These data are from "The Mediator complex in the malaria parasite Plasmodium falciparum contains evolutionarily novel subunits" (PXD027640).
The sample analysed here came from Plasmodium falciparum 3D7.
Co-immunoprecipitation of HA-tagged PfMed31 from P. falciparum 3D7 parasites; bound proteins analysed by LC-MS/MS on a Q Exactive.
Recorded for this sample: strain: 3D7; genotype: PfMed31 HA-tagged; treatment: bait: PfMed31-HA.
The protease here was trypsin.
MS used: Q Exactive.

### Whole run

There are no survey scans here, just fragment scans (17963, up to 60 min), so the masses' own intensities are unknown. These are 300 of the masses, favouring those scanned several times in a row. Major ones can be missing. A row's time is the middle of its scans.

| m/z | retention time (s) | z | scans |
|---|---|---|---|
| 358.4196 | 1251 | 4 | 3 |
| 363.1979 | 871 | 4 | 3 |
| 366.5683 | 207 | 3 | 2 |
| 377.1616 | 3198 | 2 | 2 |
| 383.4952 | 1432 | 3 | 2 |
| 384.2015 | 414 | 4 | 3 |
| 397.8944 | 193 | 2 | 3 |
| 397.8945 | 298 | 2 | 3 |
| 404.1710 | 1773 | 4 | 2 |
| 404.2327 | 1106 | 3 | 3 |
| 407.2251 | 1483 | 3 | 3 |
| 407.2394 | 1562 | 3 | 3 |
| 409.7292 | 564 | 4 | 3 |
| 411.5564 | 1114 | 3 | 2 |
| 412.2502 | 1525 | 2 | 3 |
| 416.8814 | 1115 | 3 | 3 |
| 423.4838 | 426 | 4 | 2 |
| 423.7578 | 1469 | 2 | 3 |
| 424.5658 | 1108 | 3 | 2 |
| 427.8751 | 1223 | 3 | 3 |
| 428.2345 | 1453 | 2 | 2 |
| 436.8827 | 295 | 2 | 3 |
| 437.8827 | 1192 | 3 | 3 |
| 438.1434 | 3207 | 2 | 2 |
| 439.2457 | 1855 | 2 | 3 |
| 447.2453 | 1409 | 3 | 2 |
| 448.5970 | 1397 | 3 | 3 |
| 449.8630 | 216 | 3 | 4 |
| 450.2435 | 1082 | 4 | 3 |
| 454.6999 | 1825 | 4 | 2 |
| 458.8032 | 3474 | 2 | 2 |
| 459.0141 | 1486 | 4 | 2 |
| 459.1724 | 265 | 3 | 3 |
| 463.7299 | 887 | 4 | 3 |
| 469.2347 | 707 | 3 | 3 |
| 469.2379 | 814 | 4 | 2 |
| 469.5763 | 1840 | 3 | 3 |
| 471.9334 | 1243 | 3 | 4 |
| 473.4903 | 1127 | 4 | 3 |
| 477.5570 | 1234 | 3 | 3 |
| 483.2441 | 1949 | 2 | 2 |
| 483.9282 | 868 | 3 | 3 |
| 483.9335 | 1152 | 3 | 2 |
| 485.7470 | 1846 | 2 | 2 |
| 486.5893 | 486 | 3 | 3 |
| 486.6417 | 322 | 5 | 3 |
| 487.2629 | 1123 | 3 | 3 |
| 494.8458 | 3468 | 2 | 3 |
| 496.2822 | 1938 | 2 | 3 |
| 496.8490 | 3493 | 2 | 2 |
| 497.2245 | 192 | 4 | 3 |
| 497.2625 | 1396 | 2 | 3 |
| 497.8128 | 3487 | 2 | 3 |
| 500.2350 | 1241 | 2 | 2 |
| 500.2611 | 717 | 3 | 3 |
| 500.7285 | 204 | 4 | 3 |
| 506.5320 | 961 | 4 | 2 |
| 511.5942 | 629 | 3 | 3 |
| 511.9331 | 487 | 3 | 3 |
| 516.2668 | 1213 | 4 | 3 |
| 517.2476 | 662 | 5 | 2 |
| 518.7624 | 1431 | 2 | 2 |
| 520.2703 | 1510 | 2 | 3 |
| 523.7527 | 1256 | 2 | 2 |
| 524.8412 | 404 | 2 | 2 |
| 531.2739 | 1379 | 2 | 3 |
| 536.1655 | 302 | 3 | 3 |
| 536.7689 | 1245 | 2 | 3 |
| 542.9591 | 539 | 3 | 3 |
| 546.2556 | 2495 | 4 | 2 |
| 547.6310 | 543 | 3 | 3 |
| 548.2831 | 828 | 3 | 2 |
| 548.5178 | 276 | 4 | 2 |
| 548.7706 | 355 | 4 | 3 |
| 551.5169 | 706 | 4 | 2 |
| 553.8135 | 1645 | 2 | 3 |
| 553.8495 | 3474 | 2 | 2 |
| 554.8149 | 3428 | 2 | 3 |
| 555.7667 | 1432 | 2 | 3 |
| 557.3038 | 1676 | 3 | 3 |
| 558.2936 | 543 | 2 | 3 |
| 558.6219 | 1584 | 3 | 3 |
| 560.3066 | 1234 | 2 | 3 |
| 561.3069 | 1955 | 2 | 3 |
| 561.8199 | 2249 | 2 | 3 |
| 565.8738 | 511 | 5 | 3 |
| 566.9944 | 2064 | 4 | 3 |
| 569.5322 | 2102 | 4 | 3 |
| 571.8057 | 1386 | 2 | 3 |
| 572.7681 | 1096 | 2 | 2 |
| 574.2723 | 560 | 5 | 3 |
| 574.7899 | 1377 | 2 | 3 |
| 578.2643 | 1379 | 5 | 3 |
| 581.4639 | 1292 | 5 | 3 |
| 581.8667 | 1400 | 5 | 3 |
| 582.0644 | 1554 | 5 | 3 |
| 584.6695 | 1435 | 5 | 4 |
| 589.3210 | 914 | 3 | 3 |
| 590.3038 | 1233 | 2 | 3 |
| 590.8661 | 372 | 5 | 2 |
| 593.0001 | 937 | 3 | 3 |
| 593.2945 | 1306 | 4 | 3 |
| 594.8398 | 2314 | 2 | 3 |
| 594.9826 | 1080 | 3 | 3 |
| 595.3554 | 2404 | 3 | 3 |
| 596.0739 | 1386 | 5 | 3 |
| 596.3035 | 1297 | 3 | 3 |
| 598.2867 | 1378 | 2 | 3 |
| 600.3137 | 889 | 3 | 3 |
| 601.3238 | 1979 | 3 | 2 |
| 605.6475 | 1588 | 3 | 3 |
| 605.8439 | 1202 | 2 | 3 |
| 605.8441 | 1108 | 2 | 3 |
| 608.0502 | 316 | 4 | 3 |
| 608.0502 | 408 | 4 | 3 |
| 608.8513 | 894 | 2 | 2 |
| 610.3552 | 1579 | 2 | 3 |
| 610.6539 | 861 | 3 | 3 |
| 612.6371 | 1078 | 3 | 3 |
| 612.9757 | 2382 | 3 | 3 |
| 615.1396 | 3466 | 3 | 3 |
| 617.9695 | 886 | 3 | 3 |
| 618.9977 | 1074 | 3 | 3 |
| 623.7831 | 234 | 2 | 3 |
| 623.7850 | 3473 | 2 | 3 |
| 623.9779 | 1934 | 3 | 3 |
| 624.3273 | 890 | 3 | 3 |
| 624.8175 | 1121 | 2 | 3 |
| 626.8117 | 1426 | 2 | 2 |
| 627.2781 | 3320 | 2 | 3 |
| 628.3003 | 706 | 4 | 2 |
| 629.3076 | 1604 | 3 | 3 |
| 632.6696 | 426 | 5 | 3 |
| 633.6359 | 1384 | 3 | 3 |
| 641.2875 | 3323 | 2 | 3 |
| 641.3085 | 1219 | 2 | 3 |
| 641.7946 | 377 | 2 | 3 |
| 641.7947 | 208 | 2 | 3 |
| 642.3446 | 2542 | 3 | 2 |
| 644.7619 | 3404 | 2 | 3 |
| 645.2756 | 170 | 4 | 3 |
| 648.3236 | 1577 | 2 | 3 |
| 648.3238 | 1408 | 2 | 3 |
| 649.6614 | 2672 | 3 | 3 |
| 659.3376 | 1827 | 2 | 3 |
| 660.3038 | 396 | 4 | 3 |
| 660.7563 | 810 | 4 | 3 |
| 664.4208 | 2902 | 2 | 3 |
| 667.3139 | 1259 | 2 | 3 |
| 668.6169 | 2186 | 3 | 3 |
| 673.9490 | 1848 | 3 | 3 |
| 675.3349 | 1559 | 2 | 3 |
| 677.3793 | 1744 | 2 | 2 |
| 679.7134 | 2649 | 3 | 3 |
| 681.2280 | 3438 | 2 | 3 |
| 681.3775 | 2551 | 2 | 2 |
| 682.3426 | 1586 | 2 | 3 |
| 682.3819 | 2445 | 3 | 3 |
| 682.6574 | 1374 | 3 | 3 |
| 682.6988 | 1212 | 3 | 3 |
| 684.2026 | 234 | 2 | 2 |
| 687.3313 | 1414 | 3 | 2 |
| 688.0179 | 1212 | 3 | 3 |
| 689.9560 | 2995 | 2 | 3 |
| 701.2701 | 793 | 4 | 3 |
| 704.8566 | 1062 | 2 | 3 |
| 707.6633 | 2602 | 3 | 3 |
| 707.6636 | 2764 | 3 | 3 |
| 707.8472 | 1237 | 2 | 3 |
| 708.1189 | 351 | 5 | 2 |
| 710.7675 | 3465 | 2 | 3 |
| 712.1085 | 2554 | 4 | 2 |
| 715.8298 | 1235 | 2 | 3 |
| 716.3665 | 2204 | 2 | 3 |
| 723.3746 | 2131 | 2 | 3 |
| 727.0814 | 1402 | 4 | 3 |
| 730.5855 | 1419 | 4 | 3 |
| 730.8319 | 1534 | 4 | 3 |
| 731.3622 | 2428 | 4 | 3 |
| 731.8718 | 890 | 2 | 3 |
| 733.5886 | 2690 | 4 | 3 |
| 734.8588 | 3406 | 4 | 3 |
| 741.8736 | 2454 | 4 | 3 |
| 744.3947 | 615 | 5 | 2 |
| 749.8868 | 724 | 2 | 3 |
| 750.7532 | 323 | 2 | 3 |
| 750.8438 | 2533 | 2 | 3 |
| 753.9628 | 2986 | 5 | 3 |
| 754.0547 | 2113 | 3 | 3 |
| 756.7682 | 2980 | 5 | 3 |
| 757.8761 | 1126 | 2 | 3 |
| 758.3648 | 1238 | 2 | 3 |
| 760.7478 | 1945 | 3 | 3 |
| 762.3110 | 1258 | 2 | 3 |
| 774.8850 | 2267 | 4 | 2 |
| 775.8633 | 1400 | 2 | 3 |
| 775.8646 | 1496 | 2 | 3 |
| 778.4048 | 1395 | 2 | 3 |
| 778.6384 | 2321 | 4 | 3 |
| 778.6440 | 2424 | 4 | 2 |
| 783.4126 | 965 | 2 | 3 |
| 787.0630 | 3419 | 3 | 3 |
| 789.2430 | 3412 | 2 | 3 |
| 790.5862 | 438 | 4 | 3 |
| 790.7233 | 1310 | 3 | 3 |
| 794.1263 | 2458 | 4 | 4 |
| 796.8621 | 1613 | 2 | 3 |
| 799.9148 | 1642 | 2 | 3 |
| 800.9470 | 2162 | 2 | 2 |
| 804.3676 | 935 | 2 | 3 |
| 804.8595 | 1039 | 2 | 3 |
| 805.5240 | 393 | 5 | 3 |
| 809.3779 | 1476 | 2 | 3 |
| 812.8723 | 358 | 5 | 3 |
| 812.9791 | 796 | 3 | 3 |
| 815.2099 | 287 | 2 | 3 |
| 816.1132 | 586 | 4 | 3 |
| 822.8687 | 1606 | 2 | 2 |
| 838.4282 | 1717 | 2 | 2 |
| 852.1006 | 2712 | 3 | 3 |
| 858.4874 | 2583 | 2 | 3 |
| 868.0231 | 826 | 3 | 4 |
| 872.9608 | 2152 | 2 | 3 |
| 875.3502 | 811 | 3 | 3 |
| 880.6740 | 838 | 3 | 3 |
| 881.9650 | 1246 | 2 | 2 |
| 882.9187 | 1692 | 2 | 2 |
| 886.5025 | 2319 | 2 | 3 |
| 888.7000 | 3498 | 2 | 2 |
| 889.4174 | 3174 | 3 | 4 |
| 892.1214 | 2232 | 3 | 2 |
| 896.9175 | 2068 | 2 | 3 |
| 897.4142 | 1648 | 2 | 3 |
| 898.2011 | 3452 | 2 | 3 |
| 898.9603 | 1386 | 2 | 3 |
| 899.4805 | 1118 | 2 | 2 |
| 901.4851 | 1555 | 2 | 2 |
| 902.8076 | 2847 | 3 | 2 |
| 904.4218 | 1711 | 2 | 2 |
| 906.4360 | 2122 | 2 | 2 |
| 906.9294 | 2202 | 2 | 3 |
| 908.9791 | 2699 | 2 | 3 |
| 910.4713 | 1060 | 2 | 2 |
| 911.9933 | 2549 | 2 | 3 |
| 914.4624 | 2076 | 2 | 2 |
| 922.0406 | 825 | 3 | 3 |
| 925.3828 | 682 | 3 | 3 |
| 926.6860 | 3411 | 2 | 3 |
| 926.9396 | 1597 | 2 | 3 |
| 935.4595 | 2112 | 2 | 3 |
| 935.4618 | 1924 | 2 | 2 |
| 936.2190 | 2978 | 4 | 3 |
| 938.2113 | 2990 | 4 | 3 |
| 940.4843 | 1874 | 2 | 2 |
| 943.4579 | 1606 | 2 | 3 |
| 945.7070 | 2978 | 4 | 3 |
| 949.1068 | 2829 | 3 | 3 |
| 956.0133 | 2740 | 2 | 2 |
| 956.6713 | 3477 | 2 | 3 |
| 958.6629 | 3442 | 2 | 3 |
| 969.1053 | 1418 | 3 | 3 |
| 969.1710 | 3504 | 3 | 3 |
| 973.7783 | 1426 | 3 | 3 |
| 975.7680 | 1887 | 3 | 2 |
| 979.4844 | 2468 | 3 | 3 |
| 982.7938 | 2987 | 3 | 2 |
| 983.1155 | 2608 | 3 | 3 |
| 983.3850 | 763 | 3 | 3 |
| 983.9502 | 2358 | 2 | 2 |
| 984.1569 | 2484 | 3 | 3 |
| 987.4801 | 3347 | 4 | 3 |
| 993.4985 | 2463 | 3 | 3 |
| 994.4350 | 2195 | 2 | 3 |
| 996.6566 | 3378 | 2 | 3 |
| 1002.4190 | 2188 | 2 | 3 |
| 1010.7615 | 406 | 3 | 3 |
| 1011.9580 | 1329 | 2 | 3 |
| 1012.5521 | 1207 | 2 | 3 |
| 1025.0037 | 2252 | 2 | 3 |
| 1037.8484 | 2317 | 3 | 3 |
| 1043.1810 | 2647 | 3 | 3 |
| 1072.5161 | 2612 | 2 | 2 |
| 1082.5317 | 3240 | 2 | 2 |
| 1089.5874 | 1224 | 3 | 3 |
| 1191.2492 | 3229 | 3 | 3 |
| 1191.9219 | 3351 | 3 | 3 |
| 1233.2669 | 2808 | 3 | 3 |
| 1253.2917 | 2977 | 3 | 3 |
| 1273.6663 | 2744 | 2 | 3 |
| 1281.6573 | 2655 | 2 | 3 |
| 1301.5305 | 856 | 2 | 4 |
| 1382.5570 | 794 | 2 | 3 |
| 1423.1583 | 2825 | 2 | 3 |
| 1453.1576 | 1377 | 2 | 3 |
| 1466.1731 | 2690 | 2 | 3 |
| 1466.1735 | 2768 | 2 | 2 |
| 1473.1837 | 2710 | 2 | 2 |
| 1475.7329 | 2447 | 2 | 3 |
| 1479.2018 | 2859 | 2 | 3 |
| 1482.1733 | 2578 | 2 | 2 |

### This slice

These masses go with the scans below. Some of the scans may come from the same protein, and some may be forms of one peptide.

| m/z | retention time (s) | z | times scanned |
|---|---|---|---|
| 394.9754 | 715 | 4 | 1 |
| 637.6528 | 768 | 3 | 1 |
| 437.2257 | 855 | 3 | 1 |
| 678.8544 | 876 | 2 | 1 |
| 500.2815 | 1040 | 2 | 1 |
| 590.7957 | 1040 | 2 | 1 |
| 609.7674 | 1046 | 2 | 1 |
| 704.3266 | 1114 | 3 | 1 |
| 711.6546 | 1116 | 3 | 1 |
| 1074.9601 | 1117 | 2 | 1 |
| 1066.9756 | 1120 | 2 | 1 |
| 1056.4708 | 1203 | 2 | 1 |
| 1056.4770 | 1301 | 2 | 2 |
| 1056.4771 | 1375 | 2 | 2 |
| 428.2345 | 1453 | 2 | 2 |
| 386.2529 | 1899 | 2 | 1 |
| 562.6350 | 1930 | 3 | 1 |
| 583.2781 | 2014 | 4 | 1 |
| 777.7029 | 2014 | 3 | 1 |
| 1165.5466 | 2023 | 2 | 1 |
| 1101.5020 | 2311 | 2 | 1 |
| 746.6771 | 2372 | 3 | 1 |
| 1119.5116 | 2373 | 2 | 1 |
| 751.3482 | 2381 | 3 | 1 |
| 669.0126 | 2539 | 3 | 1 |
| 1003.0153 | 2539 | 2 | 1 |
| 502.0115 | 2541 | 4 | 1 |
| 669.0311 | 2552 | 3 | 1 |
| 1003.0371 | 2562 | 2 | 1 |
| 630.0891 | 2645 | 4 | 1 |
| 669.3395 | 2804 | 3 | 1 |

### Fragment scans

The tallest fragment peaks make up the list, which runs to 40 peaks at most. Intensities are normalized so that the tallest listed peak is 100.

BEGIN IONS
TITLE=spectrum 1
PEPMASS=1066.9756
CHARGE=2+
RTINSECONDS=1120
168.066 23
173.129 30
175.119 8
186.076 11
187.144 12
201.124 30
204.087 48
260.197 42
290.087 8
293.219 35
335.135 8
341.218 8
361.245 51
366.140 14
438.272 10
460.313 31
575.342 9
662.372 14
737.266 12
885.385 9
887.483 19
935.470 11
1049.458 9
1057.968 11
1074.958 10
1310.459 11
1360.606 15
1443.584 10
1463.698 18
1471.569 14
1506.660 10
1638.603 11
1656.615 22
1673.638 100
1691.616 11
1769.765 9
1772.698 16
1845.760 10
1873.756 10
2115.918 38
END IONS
Top hit: SLYGNNNNNNAGSESDVTLK with a sodium ion in place of a proton (+21.982 Da) (unlocalised)
How sure: about even
Source protein: High molecular weight rhoptry protein 2 (RhopH2, C0H571), if the peptide is right
Ions assigned:
mz,ion
1673.638,b_16
361.245,y_3
260.197,y_2
460.313,y_4
173.129,a_2
201.124,b_2
1656.615,b_16-NH3
1772.698,b_17
662.372,y_6
1471.569,b_14
1057.968,p-H2O(2+)
1443.584,a_14
1845.760,a_18
1873.756,b_18
885.385,y_17(2+)
1769.765,y_17
575.342,y_5
335.135,internal-YGN

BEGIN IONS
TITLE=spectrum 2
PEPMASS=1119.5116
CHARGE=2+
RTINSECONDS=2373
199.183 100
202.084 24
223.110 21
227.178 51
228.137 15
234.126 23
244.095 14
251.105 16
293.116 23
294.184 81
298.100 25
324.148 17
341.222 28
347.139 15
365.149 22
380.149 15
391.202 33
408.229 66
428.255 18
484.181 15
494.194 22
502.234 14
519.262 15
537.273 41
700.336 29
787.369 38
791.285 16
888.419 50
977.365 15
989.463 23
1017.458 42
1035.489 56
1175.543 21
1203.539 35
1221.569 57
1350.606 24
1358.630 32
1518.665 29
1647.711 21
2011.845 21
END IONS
Top hit: LINSYEC(+57.02)HWFTSYENFK
How sure: highly likely
Source protein: a variant or close relative of High molecular weight rhoptry protein 2 (RhopH2, C0H571)
Ions assigned:
mz,ion
199.183,a_2
294.184,y_2
408.229,y_3
1221.569,y_9
1035.489,y_8
227.178,b_2
888.419,y_7
1017.458,b_8
537.273,y_4
787.369,y_6
1203.539,b_9
391.202,y_3-NH3
1358.630,y_10
1518.665,y_11
700.336,y_5
341.222,b_3
298.100,internal-C(+57.02)H
1350.606,b_10
202.084,internal-NS
293.116,internal-YE
989.463,a_8
365.149,internal-NSY
494.194,internal-NSYE
223.110,internal-SY-CO
1175.543,a_9
2011.845,y_15
1647.711,y_12
428.255,b_4
324.148,internal-HW
251.105,internal-SY
484.181,internal-C(+57.02)HW
228.137,internal-IN
380.149,internal-SYE
347.139,internal-NSY-H2O
519.262,y_4-H2O
244.095,internal-EN

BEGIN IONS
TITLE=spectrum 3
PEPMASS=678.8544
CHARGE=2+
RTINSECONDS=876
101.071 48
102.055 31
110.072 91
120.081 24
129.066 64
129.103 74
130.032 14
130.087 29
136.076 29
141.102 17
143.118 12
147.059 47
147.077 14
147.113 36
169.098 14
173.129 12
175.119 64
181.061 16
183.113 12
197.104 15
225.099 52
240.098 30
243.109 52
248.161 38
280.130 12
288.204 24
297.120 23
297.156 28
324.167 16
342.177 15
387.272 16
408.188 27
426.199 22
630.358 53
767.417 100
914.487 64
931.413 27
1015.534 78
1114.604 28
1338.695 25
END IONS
Top hit: QNVTFHNEVLR
How sure: almost certain
Source protein: DnaJ protein, putative (PF3D7_0629200, C6KTC7)
Ions assigned:
mz,ion
767.417,y_6
110.072,immonium H
1015.534,y_8
175.119,y_1
914.487,y_7
630.358,y_5
243.109,b_2
225.099,b_2-H2O
101.071,a_1
102.055,immonium E
1114.604,y_9
288.204,y_2
120.081,immonium F
426.199,b_4-NH3
324.167,b_3-H2O
387.272,y_3
342.177,b_3

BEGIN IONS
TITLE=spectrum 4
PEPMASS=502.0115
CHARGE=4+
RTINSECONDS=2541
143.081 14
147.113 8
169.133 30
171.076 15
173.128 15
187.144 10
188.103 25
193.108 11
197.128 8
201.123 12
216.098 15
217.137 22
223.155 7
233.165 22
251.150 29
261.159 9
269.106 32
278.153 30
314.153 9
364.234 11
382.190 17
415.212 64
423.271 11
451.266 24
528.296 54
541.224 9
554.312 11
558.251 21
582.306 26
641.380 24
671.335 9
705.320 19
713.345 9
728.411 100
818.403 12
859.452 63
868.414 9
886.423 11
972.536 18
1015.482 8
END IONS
Top hit: NTIKEGNEFLMSILHMK
How sure: almost certain
Source protein: High molecular weight rhoptry protein 2 (RhopH2, C0H571)
Ions assigned:
mz,ion
728.411,y_6
415.212,y_3
859.452,y_7
528.296,y_4
269.106,internal-HM
278.153,y_2
251.150,internal-LH
188.103,a_2
451.266,internal-SILH
641.380,y_5
233.165,internal-FL-CO
972.536,y_8
382.190,internal-LHM
216.098,b_2
173.128,internal-SI-CO
201.123,internal-SI
364.234,internal-ILH
886.423,b_8
261.159,internal-FL
868.414,b_8-H2O
147.113,y_1
1015.482,b_9-H2O
223.155,internal-LH-CO

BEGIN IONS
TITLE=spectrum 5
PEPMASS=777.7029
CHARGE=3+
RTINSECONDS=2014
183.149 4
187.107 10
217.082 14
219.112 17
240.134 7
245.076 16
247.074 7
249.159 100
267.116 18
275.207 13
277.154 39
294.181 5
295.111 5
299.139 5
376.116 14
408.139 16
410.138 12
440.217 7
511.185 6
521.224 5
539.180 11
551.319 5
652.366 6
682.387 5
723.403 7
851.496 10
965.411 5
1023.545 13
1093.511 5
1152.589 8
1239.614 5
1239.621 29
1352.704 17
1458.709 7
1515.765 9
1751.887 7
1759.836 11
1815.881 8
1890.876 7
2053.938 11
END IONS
Top hit: YLYMDEYLSEGDKATFEKK picked at isotope +1
How sure: almost certain
Source protein: High molecular weight rhoptry protein 2 (RhopH2, C0H571)
Ions assigned:
mz,ion
249.159,a_2
277.154,b_2
1239.621,y_11
267.116,internal-YM-CO
1352.704,y_12
408.139,internal-DEY
245.076,internal-DE
217.082,internal-SE
376.116,internal-MDE
1023.545,y_9
275.207,y_2
410.138,internal-YMD
539.180,internal-YMDE
1759.836,y_15
2053.938,y_17
851.496,y_7
1515.765,y_13
1152.589,y_10
440.217,b_3
1890.876,y_16
723.403,y_6
247.074,internal-MD
652.366,y_5
295.111,internal-YM
551.319,y_4
521.224,internal-DEYL

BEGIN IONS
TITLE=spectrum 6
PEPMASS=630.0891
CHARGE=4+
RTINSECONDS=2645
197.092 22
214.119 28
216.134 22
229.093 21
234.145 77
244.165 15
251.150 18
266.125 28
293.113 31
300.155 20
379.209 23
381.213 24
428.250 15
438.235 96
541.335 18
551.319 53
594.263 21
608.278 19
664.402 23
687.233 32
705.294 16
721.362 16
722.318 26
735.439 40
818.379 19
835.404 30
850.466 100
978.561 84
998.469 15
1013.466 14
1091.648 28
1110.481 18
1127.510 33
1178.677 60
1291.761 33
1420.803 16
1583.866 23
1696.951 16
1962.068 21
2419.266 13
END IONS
Top hit: VNNDLHQIYEISLKDALIGFSK
How sure: almost certain
Source protein: DnaJ protein, putative (PF3D7_0629200, C6KTC7)
Ions assigned:
mz,ion
850.466,y_8
438.235,y_4
978.561,y_9
234.145,y_2
1178.677,y_11
551.319,y_5
735.439,y_7
1291.761,y_12
293.113,internal-YE
214.119,b_2
1091.648,y_10
266.125,internal-HQ
381.213,y_3
379.209,internal-LHQ
1583.866,y_14
664.402,y_6
197.092,b_2-NH3
216.134,y_2-H2O
1962.068,y_17
229.093,internal-NN
300.155,internal-DAL
251.150,internal-LH
1420.803,y_13
1696.951,y_15
428.250,internal-LKDA

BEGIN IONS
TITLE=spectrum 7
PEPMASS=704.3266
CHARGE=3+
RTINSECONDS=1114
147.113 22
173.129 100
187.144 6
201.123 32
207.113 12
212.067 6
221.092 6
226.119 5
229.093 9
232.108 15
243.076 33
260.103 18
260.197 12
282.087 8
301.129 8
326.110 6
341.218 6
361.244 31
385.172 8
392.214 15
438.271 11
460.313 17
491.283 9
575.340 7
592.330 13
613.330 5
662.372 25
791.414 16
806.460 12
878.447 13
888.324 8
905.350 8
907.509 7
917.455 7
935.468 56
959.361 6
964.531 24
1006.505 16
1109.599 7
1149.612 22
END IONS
Top hit: SLYGNNNNNNAGSESDVTLK
How sure: almost certain
Source protein: High molecular weight rhoptry protein 2 (RhopH2, C0H571)
Ions assigned:
mz,ion
173.129,a_2
935.468,y_9
201.123,b_2
361.244,y_3
662.372,y_6
147.113,y_1
460.313,y_4
1006.505,y_10
791.414,y_7
878.447,y_8
260.197,y_2
229.093,internal-NN
575.340,y_5
917.455,y_9-H2O
221.092,internal-YG

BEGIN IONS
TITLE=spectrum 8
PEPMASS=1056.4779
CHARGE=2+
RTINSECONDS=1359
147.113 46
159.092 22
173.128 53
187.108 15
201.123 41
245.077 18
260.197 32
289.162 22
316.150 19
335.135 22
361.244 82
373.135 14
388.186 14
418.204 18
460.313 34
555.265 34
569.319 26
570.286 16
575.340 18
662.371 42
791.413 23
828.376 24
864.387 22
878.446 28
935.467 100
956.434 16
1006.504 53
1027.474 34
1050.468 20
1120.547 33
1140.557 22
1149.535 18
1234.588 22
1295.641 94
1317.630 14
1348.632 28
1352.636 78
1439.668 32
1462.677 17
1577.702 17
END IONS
Relative to scan 7, this peptide measures about 0.98 Da heavier. The peaks in common include scan 7's y_3, y_4, y_5, y_6, y_7, y_8, y_9 and y_10.
Top hit: SLYGNN(+0.98)NNNNAGSESDVTLK
How sure: highly likely
Competing matches: SLYGN(+0.98)NNNNNAGSESDVTLK - less likely
The fragments leave the site open.
Source protein: High molecular weight rhoptry protein 2 (RhopH2, C0H571)
Ions assigned under the best match:
mz,ion
935.467,y_9
361.244,y_3
1006.504,y_10
173.128,a_2
147.113,y_1
662.371,y_6
201.123,b_2
460.313,y_4
1120.547,y_11
260.197,y_2
878.446,y_8
1348.632,y_13
791.413,y_7
1234.588,y_12
335.135,internal-YGN
316.150,internal-DVT
575.340,y_5
1577.702,y_15
1462.677,y_14

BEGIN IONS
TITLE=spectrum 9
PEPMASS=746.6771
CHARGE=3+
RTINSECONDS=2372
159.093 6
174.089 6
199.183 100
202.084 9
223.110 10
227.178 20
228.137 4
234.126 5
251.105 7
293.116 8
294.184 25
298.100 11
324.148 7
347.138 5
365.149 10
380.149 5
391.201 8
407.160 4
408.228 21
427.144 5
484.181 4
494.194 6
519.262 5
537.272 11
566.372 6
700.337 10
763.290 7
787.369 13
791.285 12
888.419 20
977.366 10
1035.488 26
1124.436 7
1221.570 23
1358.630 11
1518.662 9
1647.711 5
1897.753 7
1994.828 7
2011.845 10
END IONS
The same neutral mass as scan 2, at another charge and at about the same time. The peaks in common include that scan's y_6, y_7, y_8, y_9, y_10, y_11, y_12 and y_15.
Top hit: LINSYEC(+57.02)HWFTSYENFK
How sure: highly likely
Source protein: a variant or close relative of High molecular weight rhoptry protein 2 (RhopH2, C0H571)
Ions assigned:
mz,ion
199.183,a_2
1035.488,y_8
294.184,y_2
1221.570,y_9
408.228,y_3
227.178,b_2
888.419,y_7
787.369,y_6
1358.630,y_10
298.100,internal-C(+57.02)H
537.272,y_4
223.110,internal-SY-CO
2011.845,y_15
700.337,y_5
365.149,internal-NSY
1518.662,y_11
202.084,internal-NS
391.201,y_3-NH3
293.116,internal-YE
1994.828,y_15-NH3
251.105,internal-SY
324.148,internal-HW
494.194,internal-NSYE
159.093,immonium W
174.089,internal-NS-CO
427.144,internal-EC(+57.02)H
380.149,internal-SYE
347.138,internal-NSY-H2O
1647.711,y_12
519.262,y_4-H2O
228.137,internal-IN
484.181,internal-C(+57.02)HW
407.160,internal-YEN

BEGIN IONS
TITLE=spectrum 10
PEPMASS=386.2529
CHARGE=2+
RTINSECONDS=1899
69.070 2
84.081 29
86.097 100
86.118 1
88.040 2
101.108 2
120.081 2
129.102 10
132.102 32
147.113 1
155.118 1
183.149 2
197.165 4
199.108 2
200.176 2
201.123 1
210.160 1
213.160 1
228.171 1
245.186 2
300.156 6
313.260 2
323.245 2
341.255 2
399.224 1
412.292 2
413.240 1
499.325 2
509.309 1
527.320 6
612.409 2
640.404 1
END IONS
Top hit: KVLADLL
How sure: almost certain
Source protein: DnaJ protein, putative (PF3D7_0629200, C6KTC7)
Ions assigned:
mz,ion
86.097,immonium L/I
132.102,y_1
84.081,immonium K-NH3
527.320,b_5
300.156,internal-LAD
341.255,b_3
412.292,b_4
200.176,a_2
88.040,immonium D
313.260,a_3
245.186,y_2
101.108,a_1
612.409,a_6
323.245,b_3-H2O
499.325,a_5
228.171,b_2
413.240,y_4-H2O
640.404,b_6
509.309,b_5-H2O
213.160,internal-VL
399.224,internal-VLAD
210.160,b_2-H2O

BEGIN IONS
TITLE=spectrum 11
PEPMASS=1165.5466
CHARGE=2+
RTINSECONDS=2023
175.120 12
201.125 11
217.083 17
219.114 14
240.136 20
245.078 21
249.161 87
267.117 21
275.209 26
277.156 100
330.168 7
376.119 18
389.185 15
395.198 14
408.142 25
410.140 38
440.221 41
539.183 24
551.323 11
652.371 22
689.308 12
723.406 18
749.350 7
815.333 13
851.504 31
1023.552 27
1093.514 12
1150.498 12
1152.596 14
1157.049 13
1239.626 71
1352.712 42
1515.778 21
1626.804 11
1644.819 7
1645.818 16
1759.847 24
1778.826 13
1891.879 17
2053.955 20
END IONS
Top hit: YLYMDEYLSEGDKATFEKK
How sure: almost certain
Source protein: High molecular weight rhoptry protein 2 (RhopH2, C0H571)
Ions assigned:
mz,ion
277.156,b_2
249.161,a_2
1239.626,y_11
1352.712,y_12
440.221,b_3
410.140,internal-YMD
851.504,y_7
1023.552,y_9
275.209,y_2
408.142,internal-DEY
539.183,internal-YMDE
1759.847,y_15
652.371,y_5
245.078,internal-DE
1515.778,y_13
2053.955,y_17
376.119,internal-MDE
723.406,y_6
217.083,internal-SE
1152.596,y_10
1157.049,p-NH3(2+)
815.333,b_6
551.323,y_4
201.125,internal-LS
1626.804,y_14-H2O
1644.819,y_14
330.168,internal-LSE

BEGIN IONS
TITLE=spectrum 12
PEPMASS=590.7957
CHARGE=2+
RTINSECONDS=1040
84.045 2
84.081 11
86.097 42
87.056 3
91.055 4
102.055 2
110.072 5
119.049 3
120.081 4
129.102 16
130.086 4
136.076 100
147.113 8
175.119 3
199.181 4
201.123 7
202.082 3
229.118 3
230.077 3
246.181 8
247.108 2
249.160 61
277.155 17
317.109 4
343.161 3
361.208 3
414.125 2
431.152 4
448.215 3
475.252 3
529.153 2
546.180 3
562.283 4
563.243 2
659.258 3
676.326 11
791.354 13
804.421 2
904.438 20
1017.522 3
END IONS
Top hit: YLLDNSNDVK
How sure: almost certain
Source protein: a variant or close relative of High molecular weight rhoptry protein 2 (RhopH2, C0H571)
Ions assigned:
mz,ion
136.076,immonium Y
249.160,a_2
86.097,immonium L/I
904.438,y_8
277.155,b_2
129.102,y_1-H2O
791.354,y_7
84.081,immonium K-NH3
676.326,y_6
246.181,y_2
147.113,y_1
201.123,internal-LD-CO
130.086,y_1-NH3
317.109,internal-DNS
562.283,y_5
431.152,internal-DNSN
229.118,internal-LD
475.252,y_4
343.161,internal-LDN
1017.522,y_9
230.077,internal-DN
87.056,immonium N
202.082,internal-NS
361.208,y_3

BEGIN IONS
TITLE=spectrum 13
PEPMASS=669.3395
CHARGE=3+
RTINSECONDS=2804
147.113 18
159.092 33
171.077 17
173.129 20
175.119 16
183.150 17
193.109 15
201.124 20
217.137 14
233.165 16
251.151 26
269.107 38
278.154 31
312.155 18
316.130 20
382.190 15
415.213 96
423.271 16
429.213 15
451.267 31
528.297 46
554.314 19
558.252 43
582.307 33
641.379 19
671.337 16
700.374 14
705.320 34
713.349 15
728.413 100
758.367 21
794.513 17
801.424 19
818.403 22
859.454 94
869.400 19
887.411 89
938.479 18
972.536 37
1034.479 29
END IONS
Relative to scan 4, the neutral mass is about 0.98 Da heavier. The peaks in common include scan 4's y_1, y_2, y_3, y_4, y_5, y_6, y_7 and y_8. Shifted by that mass: that scan's b_8 to 887.411.
Top hit: N(+0.98)TIKEGNEFLMSILHMK
How sure: highly likely
Competing matches: NTIKEGN(+0.98)EFLMSILHMK - less likely
The fragments leave the site open.
Source protein: High molecular weight rhoptry protein 2 (RhopH2, C0H571)
Ions assigned under the best match:
mz,ion
728.413,y_6
415.213,y_3
859.454,y_7
887.411,b_8
528.297,y_4
269.107,internal-HM
972.536,y_8
451.267,internal-SILH
278.154,y_2
1034.479,b_9
251.151,internal-LH
758.367,b_7
201.124,internal-SI
173.129,internal-SI-CO
641.379,y_5
869.400,b_8-H2O
147.113,y_1
312.155,b_3-H2O
382.190,internal-LHM

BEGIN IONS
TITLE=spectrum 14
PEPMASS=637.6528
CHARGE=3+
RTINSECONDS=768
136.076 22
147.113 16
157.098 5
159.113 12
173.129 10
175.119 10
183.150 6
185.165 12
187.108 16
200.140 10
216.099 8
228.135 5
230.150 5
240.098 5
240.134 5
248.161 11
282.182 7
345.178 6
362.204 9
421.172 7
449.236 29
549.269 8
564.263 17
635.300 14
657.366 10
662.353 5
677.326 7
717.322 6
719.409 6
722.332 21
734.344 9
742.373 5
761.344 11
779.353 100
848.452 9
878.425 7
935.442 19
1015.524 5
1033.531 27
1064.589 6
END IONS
Top hit: VSIKYGAEQGVGSADSNTK
How sure: almost certain
Source protein: High molecular weight rhoptry protein 2 (RhopH2, C0H571)
Ions assigned:
mz,ion
779.353,y_8
449.236,y_4
1033.531,b_10
136.076,immonium Y
722.332,y_7
935.442,y_10
564.263,y_5
147.113,y_1
187.108,b_2
635.300,y_6
159.113,a_2
248.161,y_2
761.344,y_8-H2O
848.452,b_8
362.204,y_3
216.099,internal-NT
878.425,y_9
421.172,internal-YGAE
282.182,b_3-H2O
719.409,b_7
345.178,y_3-NH3
157.098,internal-GV
1015.524,b_10-H2O
230.150,y_2-H2O

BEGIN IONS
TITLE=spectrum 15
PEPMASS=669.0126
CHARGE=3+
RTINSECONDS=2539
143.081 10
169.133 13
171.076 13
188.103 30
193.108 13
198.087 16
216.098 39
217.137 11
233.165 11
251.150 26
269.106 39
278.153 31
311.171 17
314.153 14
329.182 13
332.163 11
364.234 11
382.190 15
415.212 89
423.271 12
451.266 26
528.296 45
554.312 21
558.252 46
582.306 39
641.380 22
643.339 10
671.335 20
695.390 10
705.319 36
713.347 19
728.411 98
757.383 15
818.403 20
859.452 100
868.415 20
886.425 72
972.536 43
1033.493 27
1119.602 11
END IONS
The same neutral mass as scan 4, at another charge and at about the same time. Shared peaks include scan 4's b_8, y_2, y_3, y_4, y_5, y_6, y_7 and y_8.
Top hit: NTIKEGNEFLMSILHMK
How sure: almost certain
Source protein: High molecular weight rhoptry protein 2 (RhopH2, C0H571)
Ions assigned:
mz,ion
859.452,y_7
728.411,y_6
415.212,y_3
886.425,b_8
528.296,y_4
972.536,y_8
216.098,b_2
269.106,internal-HM
278.153,y_2
188.103,a_2
1033.493,b_9
451.266,internal-SILH
251.150,internal-LH
641.380,y_5
868.415,b_8-H2O
311.171,b_3-H2O
198.087,b_2-H2O
382.190,internal-LHM
757.383,b_7
314.153,internal-LMS-H2O
329.182,b_3
332.163,internal-LMS
364.234,internal-ILH
1119.602,y_9
643.339,b_6

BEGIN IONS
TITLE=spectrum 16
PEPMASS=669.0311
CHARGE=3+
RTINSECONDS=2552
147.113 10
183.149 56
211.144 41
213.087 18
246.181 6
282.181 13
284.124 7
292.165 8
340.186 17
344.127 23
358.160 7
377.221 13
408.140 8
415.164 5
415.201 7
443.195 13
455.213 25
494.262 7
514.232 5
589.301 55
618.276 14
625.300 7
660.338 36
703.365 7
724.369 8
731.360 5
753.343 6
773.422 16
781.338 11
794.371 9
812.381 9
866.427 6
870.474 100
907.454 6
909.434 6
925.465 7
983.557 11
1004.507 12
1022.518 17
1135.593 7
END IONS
Top hit: LPLEDYYKLPLAPDMVK
How sure: almost certain
Source protein: a variant or close relative of High molecular weight rhoptry protein 2 (RhopH2, C0H571)
Ions assigned:
mz,ion
870.474,y_8
183.149,a_2
589.301,y_5
211.144,b_2
660.338,y_6
455.213,internal-PLED
344.127,internal-PDM
213.087,internal-PD
1022.518,b_8
340.186,internal-PLE
773.422,y_7
618.276,internal-PLEDY
377.221,y_3
443.195,internal-PDMV
282.181,internal-PLA
1004.507,b_8-H2O
781.338,internal-PLEDYY
983.557,y_9
147.113,y_1
292.165,internal-YK
408.140,internal-EDY
625.300,internal-PLAPDM
358.160,internal-LED
703.365,a_6
494.262,internal-PLAPD
1135.593,b_9
284.124,internal-APD
246.181,y_2
731.360,b_6
415.164,internal-APDM

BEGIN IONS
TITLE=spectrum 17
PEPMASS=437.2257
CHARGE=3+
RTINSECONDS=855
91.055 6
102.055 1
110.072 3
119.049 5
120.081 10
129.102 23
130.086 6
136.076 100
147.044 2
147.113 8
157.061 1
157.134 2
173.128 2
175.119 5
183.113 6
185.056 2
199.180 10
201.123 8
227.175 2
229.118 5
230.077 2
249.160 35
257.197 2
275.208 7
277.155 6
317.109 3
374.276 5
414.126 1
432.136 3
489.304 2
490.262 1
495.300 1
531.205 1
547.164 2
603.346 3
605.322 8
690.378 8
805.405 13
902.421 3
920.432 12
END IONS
Compared with scan 12, the neutral mass is about 129.08 Da heavier. Recurring here: that scan's b_2 and y_1. Moved by the same mass: scan 12's y_6 to 805.405 (y_7 here), y_7 to 920.432 (y_8 here).
Top hit: YLLDN(+0.98)SNDVKK
How sure: almost certain
Source protein: a variant or close relative of High molecular weight rhoptry protein 2 (RhopH2, C0H571)
Ions assigned:
mz,ion
136.076,immonium Y
249.160,a_2
129.102,y_1-H2O
805.405,y_7
920.432,y_8
199.180,internal-LL-CO
690.378,y_6
201.123,internal-LD-CO
147.113,y_1
275.208,y_2
277.155,b_2
130.086,y_1-NH3
229.118,internal-LD
374.276,y_3
432.136,internal-DN(+0.98)SN
603.346,y_5
317.109,internal-N(+0.98)SN
902.421,y_8-H2O
227.175,internal-LL
489.304,y_4
230.077,internal-ND
257.197,y_2-H2O

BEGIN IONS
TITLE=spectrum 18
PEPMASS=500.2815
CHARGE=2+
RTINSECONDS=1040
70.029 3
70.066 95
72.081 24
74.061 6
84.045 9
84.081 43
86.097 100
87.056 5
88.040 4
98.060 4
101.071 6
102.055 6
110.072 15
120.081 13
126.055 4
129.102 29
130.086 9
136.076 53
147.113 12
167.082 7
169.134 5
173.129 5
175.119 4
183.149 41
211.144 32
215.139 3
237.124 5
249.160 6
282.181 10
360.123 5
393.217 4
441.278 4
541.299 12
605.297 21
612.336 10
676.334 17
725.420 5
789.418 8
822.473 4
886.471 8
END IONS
Top hit: LPLAPDM(+15.99)VK
How sure: almost certain
Source protein: a variant or close relative of High molecular weight rhoptry protein 2 (RhopH2, C0H571)
Ions assigned:
mz,ion
86.097,immonium L/I
70.066,immonium P
84.081,immonium K-NH3
183.149,a_2
211.144,b_2
129.102,y_1-H2O
72.081,immonium V
605.297,y_5
676.334,y_6
147.113,y_1
541.299,y_5-CH4SO
612.336,y_6-CH4SO
282.181,internal-PLA
130.086,y_1-NH3
886.471,y_8
789.418,y_7
725.420,y_7-CH4SO
360.123,internal-PDM(+15.99)
822.473,y_8-CH4SO
88.040,immonium D
393.217,y_3

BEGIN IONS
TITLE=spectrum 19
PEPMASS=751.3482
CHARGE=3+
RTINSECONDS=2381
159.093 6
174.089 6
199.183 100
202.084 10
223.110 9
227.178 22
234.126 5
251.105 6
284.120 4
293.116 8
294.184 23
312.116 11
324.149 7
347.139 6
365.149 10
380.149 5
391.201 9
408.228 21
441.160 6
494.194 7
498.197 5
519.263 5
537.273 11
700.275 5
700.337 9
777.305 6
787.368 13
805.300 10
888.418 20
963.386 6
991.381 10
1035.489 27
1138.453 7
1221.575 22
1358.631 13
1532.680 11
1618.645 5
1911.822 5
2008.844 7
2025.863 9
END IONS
Relative to scan 9, the neutral mass is about 14.01 Da heavier. Recurring here: that scan's y_3, y_4, y_5, y_6, y_7, y_8, y_9 and y_10. Shifted by that mass: that scan's y_11 to 1532.680, y_15 to 2025.863.
Top hit: LINSYEC(+71.04)HWFTSYENFK
How sure: highly likely
Source protein: a variant or close relative of High molecular weight rhoptry protein 2 (RhopH2, C0H571)
Ions assigned:
mz,ion
199.183,a_2
1035.489,y_8
294.184,y_2
227.178,b_2
1221.575,y_9
408.228,y_3
888.418,y_7
787.368,y_6
1358.631,y_10
312.116,internal-C(+71.04)H
537.273,y_4
1532.680,y_11
365.149,internal-NSY
202.084,internal-NS
223.110,internal-SY-CO
2025.863,y_15
391.201,y_3-NH3
700.337,y_5
293.116,internal-YE
494.194,internal-NSYE
2008.844,y_15-NH3
324.149,internal-HW
251.105,internal-SY
159.093,immonium W
441.160,internal-EC(+71.04)H
347.139,internal-NSY-H2O
174.089,internal-NS-CO
498.197,internal-C(+71.04)HW
519.263,y_4-H2O
380.149,internal-SYE
1911.822,y_14
284.120,internal-C(+71.04)H-CO

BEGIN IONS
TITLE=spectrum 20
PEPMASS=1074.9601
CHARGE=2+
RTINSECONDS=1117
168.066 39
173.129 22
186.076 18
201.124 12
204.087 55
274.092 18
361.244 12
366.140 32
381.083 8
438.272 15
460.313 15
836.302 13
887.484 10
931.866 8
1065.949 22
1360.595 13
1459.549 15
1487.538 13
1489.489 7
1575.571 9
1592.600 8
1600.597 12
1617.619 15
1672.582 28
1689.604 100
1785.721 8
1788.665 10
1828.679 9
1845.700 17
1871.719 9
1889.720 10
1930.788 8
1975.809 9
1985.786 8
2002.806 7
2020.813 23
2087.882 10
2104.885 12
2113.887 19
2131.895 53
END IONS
Top hit: SLYGNNNNNNAGSESDVTLK with a calcium ion in place of two protons (+37.947 Da) (unlocalised)
How sure: about even
Source protein: High molecular weight rhoptry protein 2 (RhopH2, C0H571), if the peptide is right
Ions assigned:
mz,ion
1689.604,b_16
1672.582,b_16-NH3
173.129,a_2
1065.949,p-H2O(2+)
1459.549,a_14
460.313,y_4
1487.538,b_14
361.244,y_3
201.124,b_2
1788.665,b_17
1889.720,b_18
1871.719,b_18-H2O
1985.786,b_19-NH3
1785.721,y_17
1930.788,y_18-H2O
2002.806,b_19

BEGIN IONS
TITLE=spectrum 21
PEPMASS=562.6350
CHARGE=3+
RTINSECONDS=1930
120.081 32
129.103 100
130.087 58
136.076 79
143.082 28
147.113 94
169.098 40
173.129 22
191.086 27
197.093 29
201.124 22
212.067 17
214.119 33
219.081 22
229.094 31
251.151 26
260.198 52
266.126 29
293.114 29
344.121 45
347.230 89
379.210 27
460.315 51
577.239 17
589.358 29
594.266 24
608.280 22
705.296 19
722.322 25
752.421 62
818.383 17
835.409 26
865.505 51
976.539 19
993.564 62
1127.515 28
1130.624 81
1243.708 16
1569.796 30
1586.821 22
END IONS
Against scan 6, the neutral mass is about 831.44 Da lighter. Shared peaks include scan 6's b_2. Shifted by that mass: scan 6's y_9 to 147.113 (y_1 here), y_10 to 260.198 (y_2 here), y_11 to 347.230 (y_3 here), y_12 to 460.315 (y_4 here), y_13 to 589.358 (y_5 here).
Top hit: VNNDLHQIYEISLK
How sure: almost certain
Source protein: DnaJ protein, putative (PF3D7_0629200, C6KTC7)
Ions assigned:
mz,ion
129.103,y_1-H2O
147.113,y_1
347.230,y_3
1130.624,y_9
136.076,immonium Y
752.421,y_6
993.564,y_8
130.087,y_1-NH3
260.198,y_2
865.505,y_7
460.315,y_4
344.121,internal-NND
214.119,b_2
229.094,internal-NN
1569.796,y_13-NH3
266.126,internal-HQ
197.093,b_2-NH3
589.358,y_5
293.114,internal-YE
379.210,internal-LHQ
251.151,internal-LH
173.129,internal-IS-CO
1586.821,y_13
201.124,internal-IS
976.539,y_8-NH3
1243.708,y_10

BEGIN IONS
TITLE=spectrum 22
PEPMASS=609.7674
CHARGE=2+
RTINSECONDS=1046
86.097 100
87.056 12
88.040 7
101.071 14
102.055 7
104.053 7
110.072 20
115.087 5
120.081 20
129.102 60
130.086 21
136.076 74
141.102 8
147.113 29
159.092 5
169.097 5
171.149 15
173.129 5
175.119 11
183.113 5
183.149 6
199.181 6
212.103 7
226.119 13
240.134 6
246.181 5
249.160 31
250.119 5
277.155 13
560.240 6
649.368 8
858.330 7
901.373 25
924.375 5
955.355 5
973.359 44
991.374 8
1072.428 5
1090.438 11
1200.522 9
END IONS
Top hit: YLLDNSNDVK plus a calcium ion in place of two protons (+37.947 Da), site not determined
How sure: about even
Source protein: a variant or close relative of High molecular weight rhoptry protein 2 (RhopH2, C0H571), if the peptide is right
Ions assigned:
mz,ion
86.097,immonium L/I
136.076,immonium Y
129.102,y_1-H2O
973.359,b_8
249.160,a_2
147.113,y_1
130.086,y_1-NH3
277.155,b_2
87.056,immonium N
858.330,b_7
88.040,immonium D
246.181,y_2
1072.428,b_9
955.355,b_8-H2O
924.375,y_8-H2O

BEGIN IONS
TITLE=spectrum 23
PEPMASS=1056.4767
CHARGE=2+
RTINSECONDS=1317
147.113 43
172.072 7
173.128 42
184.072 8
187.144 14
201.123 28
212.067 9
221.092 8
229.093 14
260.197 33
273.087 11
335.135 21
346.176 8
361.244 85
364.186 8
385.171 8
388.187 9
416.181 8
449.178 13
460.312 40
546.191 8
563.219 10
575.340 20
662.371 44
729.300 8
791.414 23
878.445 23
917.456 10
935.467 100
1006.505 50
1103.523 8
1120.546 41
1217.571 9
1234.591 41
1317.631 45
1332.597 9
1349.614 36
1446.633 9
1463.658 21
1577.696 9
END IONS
Same precursor as scan 8. A modification may sit on another residue here, which would move the fragments between the two sites. The peaks in common include scan 8's y_6, y_7, y_8, y_9, y_10, y_11, y_12 and y_15.
Top hit: SLYGNNNN(+0.98)NNAGSESDVTLK
How sure: highly likely
Source protein: High molecular weight rhoptry protein 2 (RhopH2, C0H571)
Ions assigned:
mz,ion
935.467,y_9
361.244,y_3
1006.505,y_10
662.371,y_6
147.113,y_1
173.128,a_2
1234.591,y_12
1120.546,y_11
460.312,y_4
1349.614,y_13
260.197,y_2
201.123,b_2
791.414,y_7
878.445,y_8
1463.658,y_14
335.135,internal-YGN
575.340,y_5
229.093,internal-NN
449.178,internal-YGNN
917.456,y_9-H2O
1332.597,y_13-NH3
1217.571,y_12-NH3
1577.696,y_15
1446.633,y_14-NH3
346.176,b_3-H2O
221.092,internal-YG
364.186,b_3
1103.523,y_11-NH3
172.072,internal-GN

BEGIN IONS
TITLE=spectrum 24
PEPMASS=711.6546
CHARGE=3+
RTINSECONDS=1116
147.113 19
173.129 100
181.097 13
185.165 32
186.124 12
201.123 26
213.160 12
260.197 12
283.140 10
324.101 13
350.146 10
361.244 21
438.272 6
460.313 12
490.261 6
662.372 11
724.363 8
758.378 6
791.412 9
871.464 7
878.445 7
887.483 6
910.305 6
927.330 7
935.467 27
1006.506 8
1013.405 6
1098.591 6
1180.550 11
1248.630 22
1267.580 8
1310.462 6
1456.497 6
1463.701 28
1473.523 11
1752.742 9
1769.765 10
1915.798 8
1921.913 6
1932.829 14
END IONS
Top hit: unidentified

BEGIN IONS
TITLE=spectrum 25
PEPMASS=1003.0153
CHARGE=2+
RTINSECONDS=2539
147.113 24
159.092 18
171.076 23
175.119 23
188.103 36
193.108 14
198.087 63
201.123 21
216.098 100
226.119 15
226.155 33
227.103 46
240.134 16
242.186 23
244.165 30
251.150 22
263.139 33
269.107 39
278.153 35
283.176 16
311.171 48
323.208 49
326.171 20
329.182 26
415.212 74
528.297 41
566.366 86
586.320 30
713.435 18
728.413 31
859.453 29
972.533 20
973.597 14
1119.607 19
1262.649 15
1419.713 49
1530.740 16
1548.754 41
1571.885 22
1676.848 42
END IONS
The same neutral mass as scan 15, at another charge and at about the same time. Recurring here: scan 15's b_3, y_2, y_3, y_4, y_6, y_7, y_8 and y_9.
Top hit: NTIKEGNEFLMSILHMK
How sure: almost certain
Source protein: High molecular weight rhoptry protein 2 (RhopH2, C0H571)
Ions assigned:
mz,ion
216.098,b_2
415.212,y_3
198.087,b_2-H2O
1419.713,y_12
311.171,b_3-H2O
1676.848,y_14
1548.754,y_13
528.297,y_4
269.107,internal-HM
188.103,a_2
278.153,y_2
728.413,y_6
586.320,b_5
859.453,y_7
329.182,b_3
147.113,y_1
242.186,internal-IK
251.150,internal-LH
201.123,internal-SI
972.533,y_8
1119.607,y_9
1530.740,y_13-H2O

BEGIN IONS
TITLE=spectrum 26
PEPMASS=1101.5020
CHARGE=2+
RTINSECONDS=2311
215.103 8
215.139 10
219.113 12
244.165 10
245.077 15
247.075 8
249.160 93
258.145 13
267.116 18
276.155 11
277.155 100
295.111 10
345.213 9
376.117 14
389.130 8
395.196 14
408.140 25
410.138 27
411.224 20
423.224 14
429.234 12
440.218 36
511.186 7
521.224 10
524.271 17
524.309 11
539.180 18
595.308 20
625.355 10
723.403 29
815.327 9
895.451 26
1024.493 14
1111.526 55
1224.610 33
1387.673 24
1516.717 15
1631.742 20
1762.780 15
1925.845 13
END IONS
Relative to scan 11, this peptide measures about 128.09 Da lighter. The peaks in common include that scan's b_2, b_3 and b_6. Shifted by that mass: scan 11's y_4 to 423.224 (y_3 here), y_5 to 524.271 (y_4 here), y_6 to 595.308 (y_5 here), y_7 to 723.403 (y_6 here), y_9 to 895.451 (y_8 here).
Top hit: YLYMDEYLSEGDKATFEK
How sure: almost certain
Source protein: High molecular weight rhoptry protein 2 (RhopH2, C0H571)
Ions assigned:
mz,ion
277.155,b_2
249.160,a_2
1111.526,y_10
440.218,b_3
1224.610,y_11
723.403,y_6
410.138,internal-YMD
895.451,y_8
408.140,internal-DEY
1387.673,y_12
1631.742,y_14
595.308,y_5
539.180,internal-YMDE
267.116,internal-YM-CO
524.271,y_4
1762.780,y_15
245.077,internal-DE
1516.717,y_13
376.117,internal-MDE
423.224,y_3
1024.493,y_9
258.145,y_2-H2O
1925.845,y_16
276.155,y_2
295.111,internal-YM
521.224,internal-DEYL
815.327,b_6
247.075,internal-MD
389.130,internal-SEGD

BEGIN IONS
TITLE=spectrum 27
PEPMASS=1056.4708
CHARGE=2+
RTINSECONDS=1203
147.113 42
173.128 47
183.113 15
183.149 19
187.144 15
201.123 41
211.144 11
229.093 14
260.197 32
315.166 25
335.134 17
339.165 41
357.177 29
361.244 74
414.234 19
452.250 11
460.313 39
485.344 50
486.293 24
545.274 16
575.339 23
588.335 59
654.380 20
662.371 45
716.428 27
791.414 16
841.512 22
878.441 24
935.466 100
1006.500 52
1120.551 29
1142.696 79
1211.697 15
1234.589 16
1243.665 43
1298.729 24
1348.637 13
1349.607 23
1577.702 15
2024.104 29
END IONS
Top hit: SLYGNN(+0.98)NNNNAGSESDVTLK
How sure: about even
Competing matches: SLYGNNN(+0.98)NNNAGSESDVTLK - less likely; SLYGNNNN(+0.98)NNAGSESDVTLK - less likely
The fragments leave the site open.
Source protein: High molecular weight rhoptry protein 2 (RhopH2, C0H571)
Ions assigned under the best match:
mz,ion
935.466,y_9
361.244,y_3
1006.500,y_10
173.128,a_2
662.371,y_6
147.113,y_1
201.123,b_2
460.313,y_4
260.197,y_2
1120.551,y_11
878.441,y_8
575.339,y_5
335.134,internal-YGN
791.414,y_7
1234.589,y_12
183.113,b_2-H2O
1577.702,y_15
229.093,internal-NN
1348.637,y_13

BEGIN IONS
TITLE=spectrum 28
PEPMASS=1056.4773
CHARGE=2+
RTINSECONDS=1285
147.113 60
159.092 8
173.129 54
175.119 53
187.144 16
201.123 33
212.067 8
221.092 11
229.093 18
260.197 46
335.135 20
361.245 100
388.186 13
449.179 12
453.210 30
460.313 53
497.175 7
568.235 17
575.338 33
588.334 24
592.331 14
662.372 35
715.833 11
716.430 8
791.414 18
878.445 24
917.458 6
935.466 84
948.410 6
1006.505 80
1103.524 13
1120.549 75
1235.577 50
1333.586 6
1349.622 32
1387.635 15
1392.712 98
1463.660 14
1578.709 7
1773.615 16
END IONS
Same precursor as scan 8. A modification may sit on another residue here, which would move the fragments between the two sites. Recurring here: that scan's y_4, y_5, y_6, y_7, y_8, y_9, y_10 and y_11.
Top hit: SLYGNNNNN(+0.98)NAGSESDVTLK
How sure: highly likely
Source protein: High molecular weight rhoptry protein 2 (RhopH2, C0H571)
Ions assigned:
mz,ion
361.245,y_3
935.466,y_9
1006.505,y_10
1120.549,y_11
147.113,y_1
173.129,a_2
460.313,y_4
1235.577,y_12
260.197,y_2
662.372,y_6
201.123,b_2
575.338,y_5
1349.622,y_13
878.445,y_8
335.135,internal-YGN
229.093,internal-NN
791.414,y_7
1463.660,y_14
1103.524,y_11-NH3
449.179,internal-YGNN
221.092,internal-YG
917.458,y_9-H2O

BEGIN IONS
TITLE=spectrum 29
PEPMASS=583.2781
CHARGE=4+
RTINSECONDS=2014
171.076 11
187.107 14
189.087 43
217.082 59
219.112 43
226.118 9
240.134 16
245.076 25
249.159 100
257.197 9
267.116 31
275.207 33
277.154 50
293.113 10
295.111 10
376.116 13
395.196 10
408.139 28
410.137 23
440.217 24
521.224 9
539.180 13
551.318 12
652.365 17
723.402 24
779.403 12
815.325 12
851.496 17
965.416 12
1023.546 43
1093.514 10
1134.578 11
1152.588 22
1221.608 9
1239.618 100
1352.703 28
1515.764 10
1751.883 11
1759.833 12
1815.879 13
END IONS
Same neutral mass as scan 11, in a different charge state and at about the same time. Shared peaks include scan 11's y_6, y_7, y_9, y_10, y_11, y_12, y_13 and y_15.
Top hit: YLYMDEYLSEGDKATFEKK
How sure: almost certain
Source protein: High molecular weight rhoptry protein 2 (RhopH2, C0H571)
Ions assigned:
mz,ion
249.159,a_2
1239.618,y_11
217.082,internal-SE
277.154,b_2
1023.546,y_9
189.087,internal-SE-CO
275.207,y_2
267.116,internal-YM-CO
408.139,internal-DEY
1352.703,y_12
245.076,internal-DE
440.217,b_3
723.402,y_6
410.137,internal-YMD
1152.588,y_10
652.365,y_5
851.496,y_7
539.180,internal-YMDE
376.116,internal-MDE
551.318,y_4
815.325,b_6
1759.833,y_15
1134.578,y_10-H2O
1515.764,y_13
295.111,internal-YM
293.113,internal-EY
1221.608,y_11-H2O
521.224,internal-DEYL
257.197,y_2-H2O

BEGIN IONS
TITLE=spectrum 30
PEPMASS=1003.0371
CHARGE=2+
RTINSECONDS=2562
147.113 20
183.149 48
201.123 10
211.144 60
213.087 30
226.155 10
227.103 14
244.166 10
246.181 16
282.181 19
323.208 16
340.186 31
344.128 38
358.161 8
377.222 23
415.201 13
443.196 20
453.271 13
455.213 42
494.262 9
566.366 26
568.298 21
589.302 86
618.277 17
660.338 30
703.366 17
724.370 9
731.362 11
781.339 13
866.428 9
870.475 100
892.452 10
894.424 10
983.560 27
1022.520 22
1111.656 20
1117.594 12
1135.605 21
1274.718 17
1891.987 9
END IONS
The same neutral mass as scan 16, at another charge and at about the same time. Shared peaks include that scan's b_9, y_1, y_2, y_3, y_5, y_6, y_8 and y_9.
Top hit: LPLEDYYKLPLAPDMVK
How sure: almost certain
Source protein: a variant or close relative of High molecular weight rhoptry protein 2 (RhopH2, C0H571)
Ions assigned:
mz,ion
870.475,y_8
589.302,y_5
211.144,b_2
183.149,a_2
455.213,internal-PLED
344.128,internal-PDM
340.186,internal-PLE
213.087,internal-PD
660.338,y_6
983.560,y_9
377.222,y_3
1022.520,b_8
1135.605,b_9
568.298,b_5
147.113,y_1
1111.656,y_10
443.196,internal-PDMV
282.181,internal-PLA
1274.718,y_11
618.277,internal-PLEDY
703.366,a_6
246.181,y_2
453.271,b_4
781.339,internal-PLEDYY
1117.594,b_9-H2O
731.362,b_6
894.424,b_7
866.428,a_7
1891.987,y_16
494.262,internal-PLAPD
358.161,internal-LED

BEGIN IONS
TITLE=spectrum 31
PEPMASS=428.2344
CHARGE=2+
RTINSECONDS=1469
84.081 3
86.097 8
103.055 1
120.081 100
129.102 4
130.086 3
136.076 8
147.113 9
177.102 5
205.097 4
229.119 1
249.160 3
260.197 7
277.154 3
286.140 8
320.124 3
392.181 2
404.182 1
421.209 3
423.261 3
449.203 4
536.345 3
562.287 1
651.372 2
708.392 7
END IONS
Top hit: FGDLYIK
How sure: almost certain
Source protein: DnaJ protein, putative (PF3D7_0629200, C6KTC7)
Ions assigned:
mz,ion
120.081,immonium F
147.113,y_1
86.097,immonium L/I
286.140,internal-GDL
136.076,immonium Y
260.197,y_2
708.392,y_6
177.102,a_2
449.203,internal-GDLY
205.097,b_2
129.102,y_1-H2O
536.345,y_4
130.086,y_1-NH3
423.261,y_3
320.124,b_3
84.081,immonium K-NH3
277.154,internal-LY
249.160,internal-LY-CO
392.181,internal-DLY
651.372,y_5
229.119,internal-DL

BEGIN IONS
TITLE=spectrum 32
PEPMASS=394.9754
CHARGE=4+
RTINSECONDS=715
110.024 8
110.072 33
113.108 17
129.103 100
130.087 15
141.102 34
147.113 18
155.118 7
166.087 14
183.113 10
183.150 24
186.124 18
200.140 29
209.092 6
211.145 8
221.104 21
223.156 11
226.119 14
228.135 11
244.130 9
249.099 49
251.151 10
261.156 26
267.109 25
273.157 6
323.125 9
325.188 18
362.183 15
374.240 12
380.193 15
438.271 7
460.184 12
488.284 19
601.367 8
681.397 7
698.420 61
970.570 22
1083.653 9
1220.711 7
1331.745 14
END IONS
Top hit: NLEHISGKPININK
How sure: almost certain
Source protein: DnaJ protein, putative (PF3D7_0629200, C6KTC7)
Ions assigned:
mz,ion
129.103,y_1-H2O
698.420,y_6
110.072,immonium H
200.140,a_2
261.156,y_2
970.570,y_9
488.284,y_4
147.113,y_1
325.188,internal-PIN
380.193,internal-LEH
362.183,internal-LEH-H2O
130.087,y_1-NH3
1331.745,y_12-H2O
374.240,y_3
228.135,b_2
1083.653,y_10
244.130,y_2-NH3
601.367,y_5
1220.711,y_11
438.271,internal-PINI
681.397,y_6-NH3
273.157,internal-SGK

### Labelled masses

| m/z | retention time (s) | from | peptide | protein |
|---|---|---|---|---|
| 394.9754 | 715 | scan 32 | NLEHISGKPININK | DnaJ protein, putative (C6KTC7) |
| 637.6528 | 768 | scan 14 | VSIKYGAEQGVGSADSNTK | RhopH2 |
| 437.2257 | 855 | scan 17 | YLLDN(+0.98)SNDVKK | a variant or close relative of RhopH2 |
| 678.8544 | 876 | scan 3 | QNVTFHNEVLR | DnaJ protein, putative (C6KTC7) |
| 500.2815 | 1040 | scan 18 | LPLAPDM(+15.99)VK | a variant or close relative of RhopH2 |
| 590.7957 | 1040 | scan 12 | YLLDNSNDVK | a variant or close relative of RhopH2 |
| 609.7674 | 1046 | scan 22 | YLLDNSNDVK plus a calcium ion in place of two protons (+37.947 Da), site not determined (only a guess) | a variant or close relative of RhopH2, if the peptide is right |
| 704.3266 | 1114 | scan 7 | SLYGNNNNNNAGSESDVTLK | RhopH2 |
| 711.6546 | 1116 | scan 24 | unknown | - |
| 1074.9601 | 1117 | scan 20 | SLYGNNNNNNAGSESDVTLK + a calcium ion in place of two protons (+37.947 Da) (site open) (only a guess) | RhopH2, if the peptide is right |
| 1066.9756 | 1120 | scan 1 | SLYGNNNNNNAGSESDVTLK plus a sodium ion in place of a proton (+21.982 Da), site not determined (only a guess) | RhopH2, if the peptide is right |
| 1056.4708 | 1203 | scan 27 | SLYGNN(+0.98)NNNNAGSESDVTLK (site uncertain) | RhopH2 |
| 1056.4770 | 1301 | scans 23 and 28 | SLYGNNNNN(+0.98)NAGSESDVTLK | RhopH2 |
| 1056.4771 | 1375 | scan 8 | SLYGNN(+0.98)NNNNAGSESDVTLK (site uncertain) | RhopH2 |
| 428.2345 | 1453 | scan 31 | FGDLYIK | DnaJ protein, putative (C6KTC7) |
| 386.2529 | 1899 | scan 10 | KVLADLL | DnaJ protein, putative (C6KTC7) |
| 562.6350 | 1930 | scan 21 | VNNDLHQIYEISLK | DnaJ protein, putative (C6KTC7) |
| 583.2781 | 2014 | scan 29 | YLYMDEYLSEGDKATFEKK | RhopH2 |
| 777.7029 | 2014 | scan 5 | YLYMDEYLSEGDKATFEKK picked at isotope +1 | RhopH2 |
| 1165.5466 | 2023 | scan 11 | YLYMDEYLSEGDKATFEKK | RhopH2 |
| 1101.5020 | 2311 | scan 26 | YLYMDEYLSEGDKATFEK | RhopH2 |
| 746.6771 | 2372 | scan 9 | LINSYEC(+57.02)HWFTSYENFK | a variant or close relative of RhopH2 |
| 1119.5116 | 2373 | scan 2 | LINSYEC(+57.02)HWFTSYENFK | a variant or close relative of RhopH2 |
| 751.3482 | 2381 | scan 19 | LINSYEC(+71.04)HWFTSYENFK | a variant or close relative of RhopH2 |
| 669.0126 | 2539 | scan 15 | NTIKEGNEFLMSILHMK | RhopH2 |
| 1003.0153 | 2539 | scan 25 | NTIKEGNEFLMSILHMK | RhopH2 |
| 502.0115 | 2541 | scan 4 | NTIKEGNEFLMSILHMK | RhopH2 |
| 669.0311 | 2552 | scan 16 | LPLEDYYKLPLAPDMVK | a variant or close relative of RhopH2 |
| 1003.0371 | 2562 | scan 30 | LPLEDYYKLPLAPDMVK | a variant or close relative of RhopH2 |
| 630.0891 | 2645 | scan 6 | VNNDLHQIYEISLKDALIGFSK | DnaJ protein, putative (C6KTC7) |
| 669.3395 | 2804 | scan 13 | N(+0.98)TIKEGNEFLMSILHMK (site uncertain) | RhopH2 |

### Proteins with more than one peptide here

- Scans 2, 4, 5, 7, 8, 9, 11, 12, 13, 14, 15, 16, 17, 18, 19, 23, 25, 26, 27, 28, 29 and 30: 10 peptides of High molecular weight rhoptry protein 2 (RhopH2, C0H571) or of its close relatives. Scans 1, 20 and 22 may belong here too.
- Scans 3, 6, 10, 21, 31 and 32: 6 peptides of DnaJ protein, putative (PF3D7_0629200, C6KTC7). These scans cover residues 293-339, 353-359 and 374-380 of its 380 residues.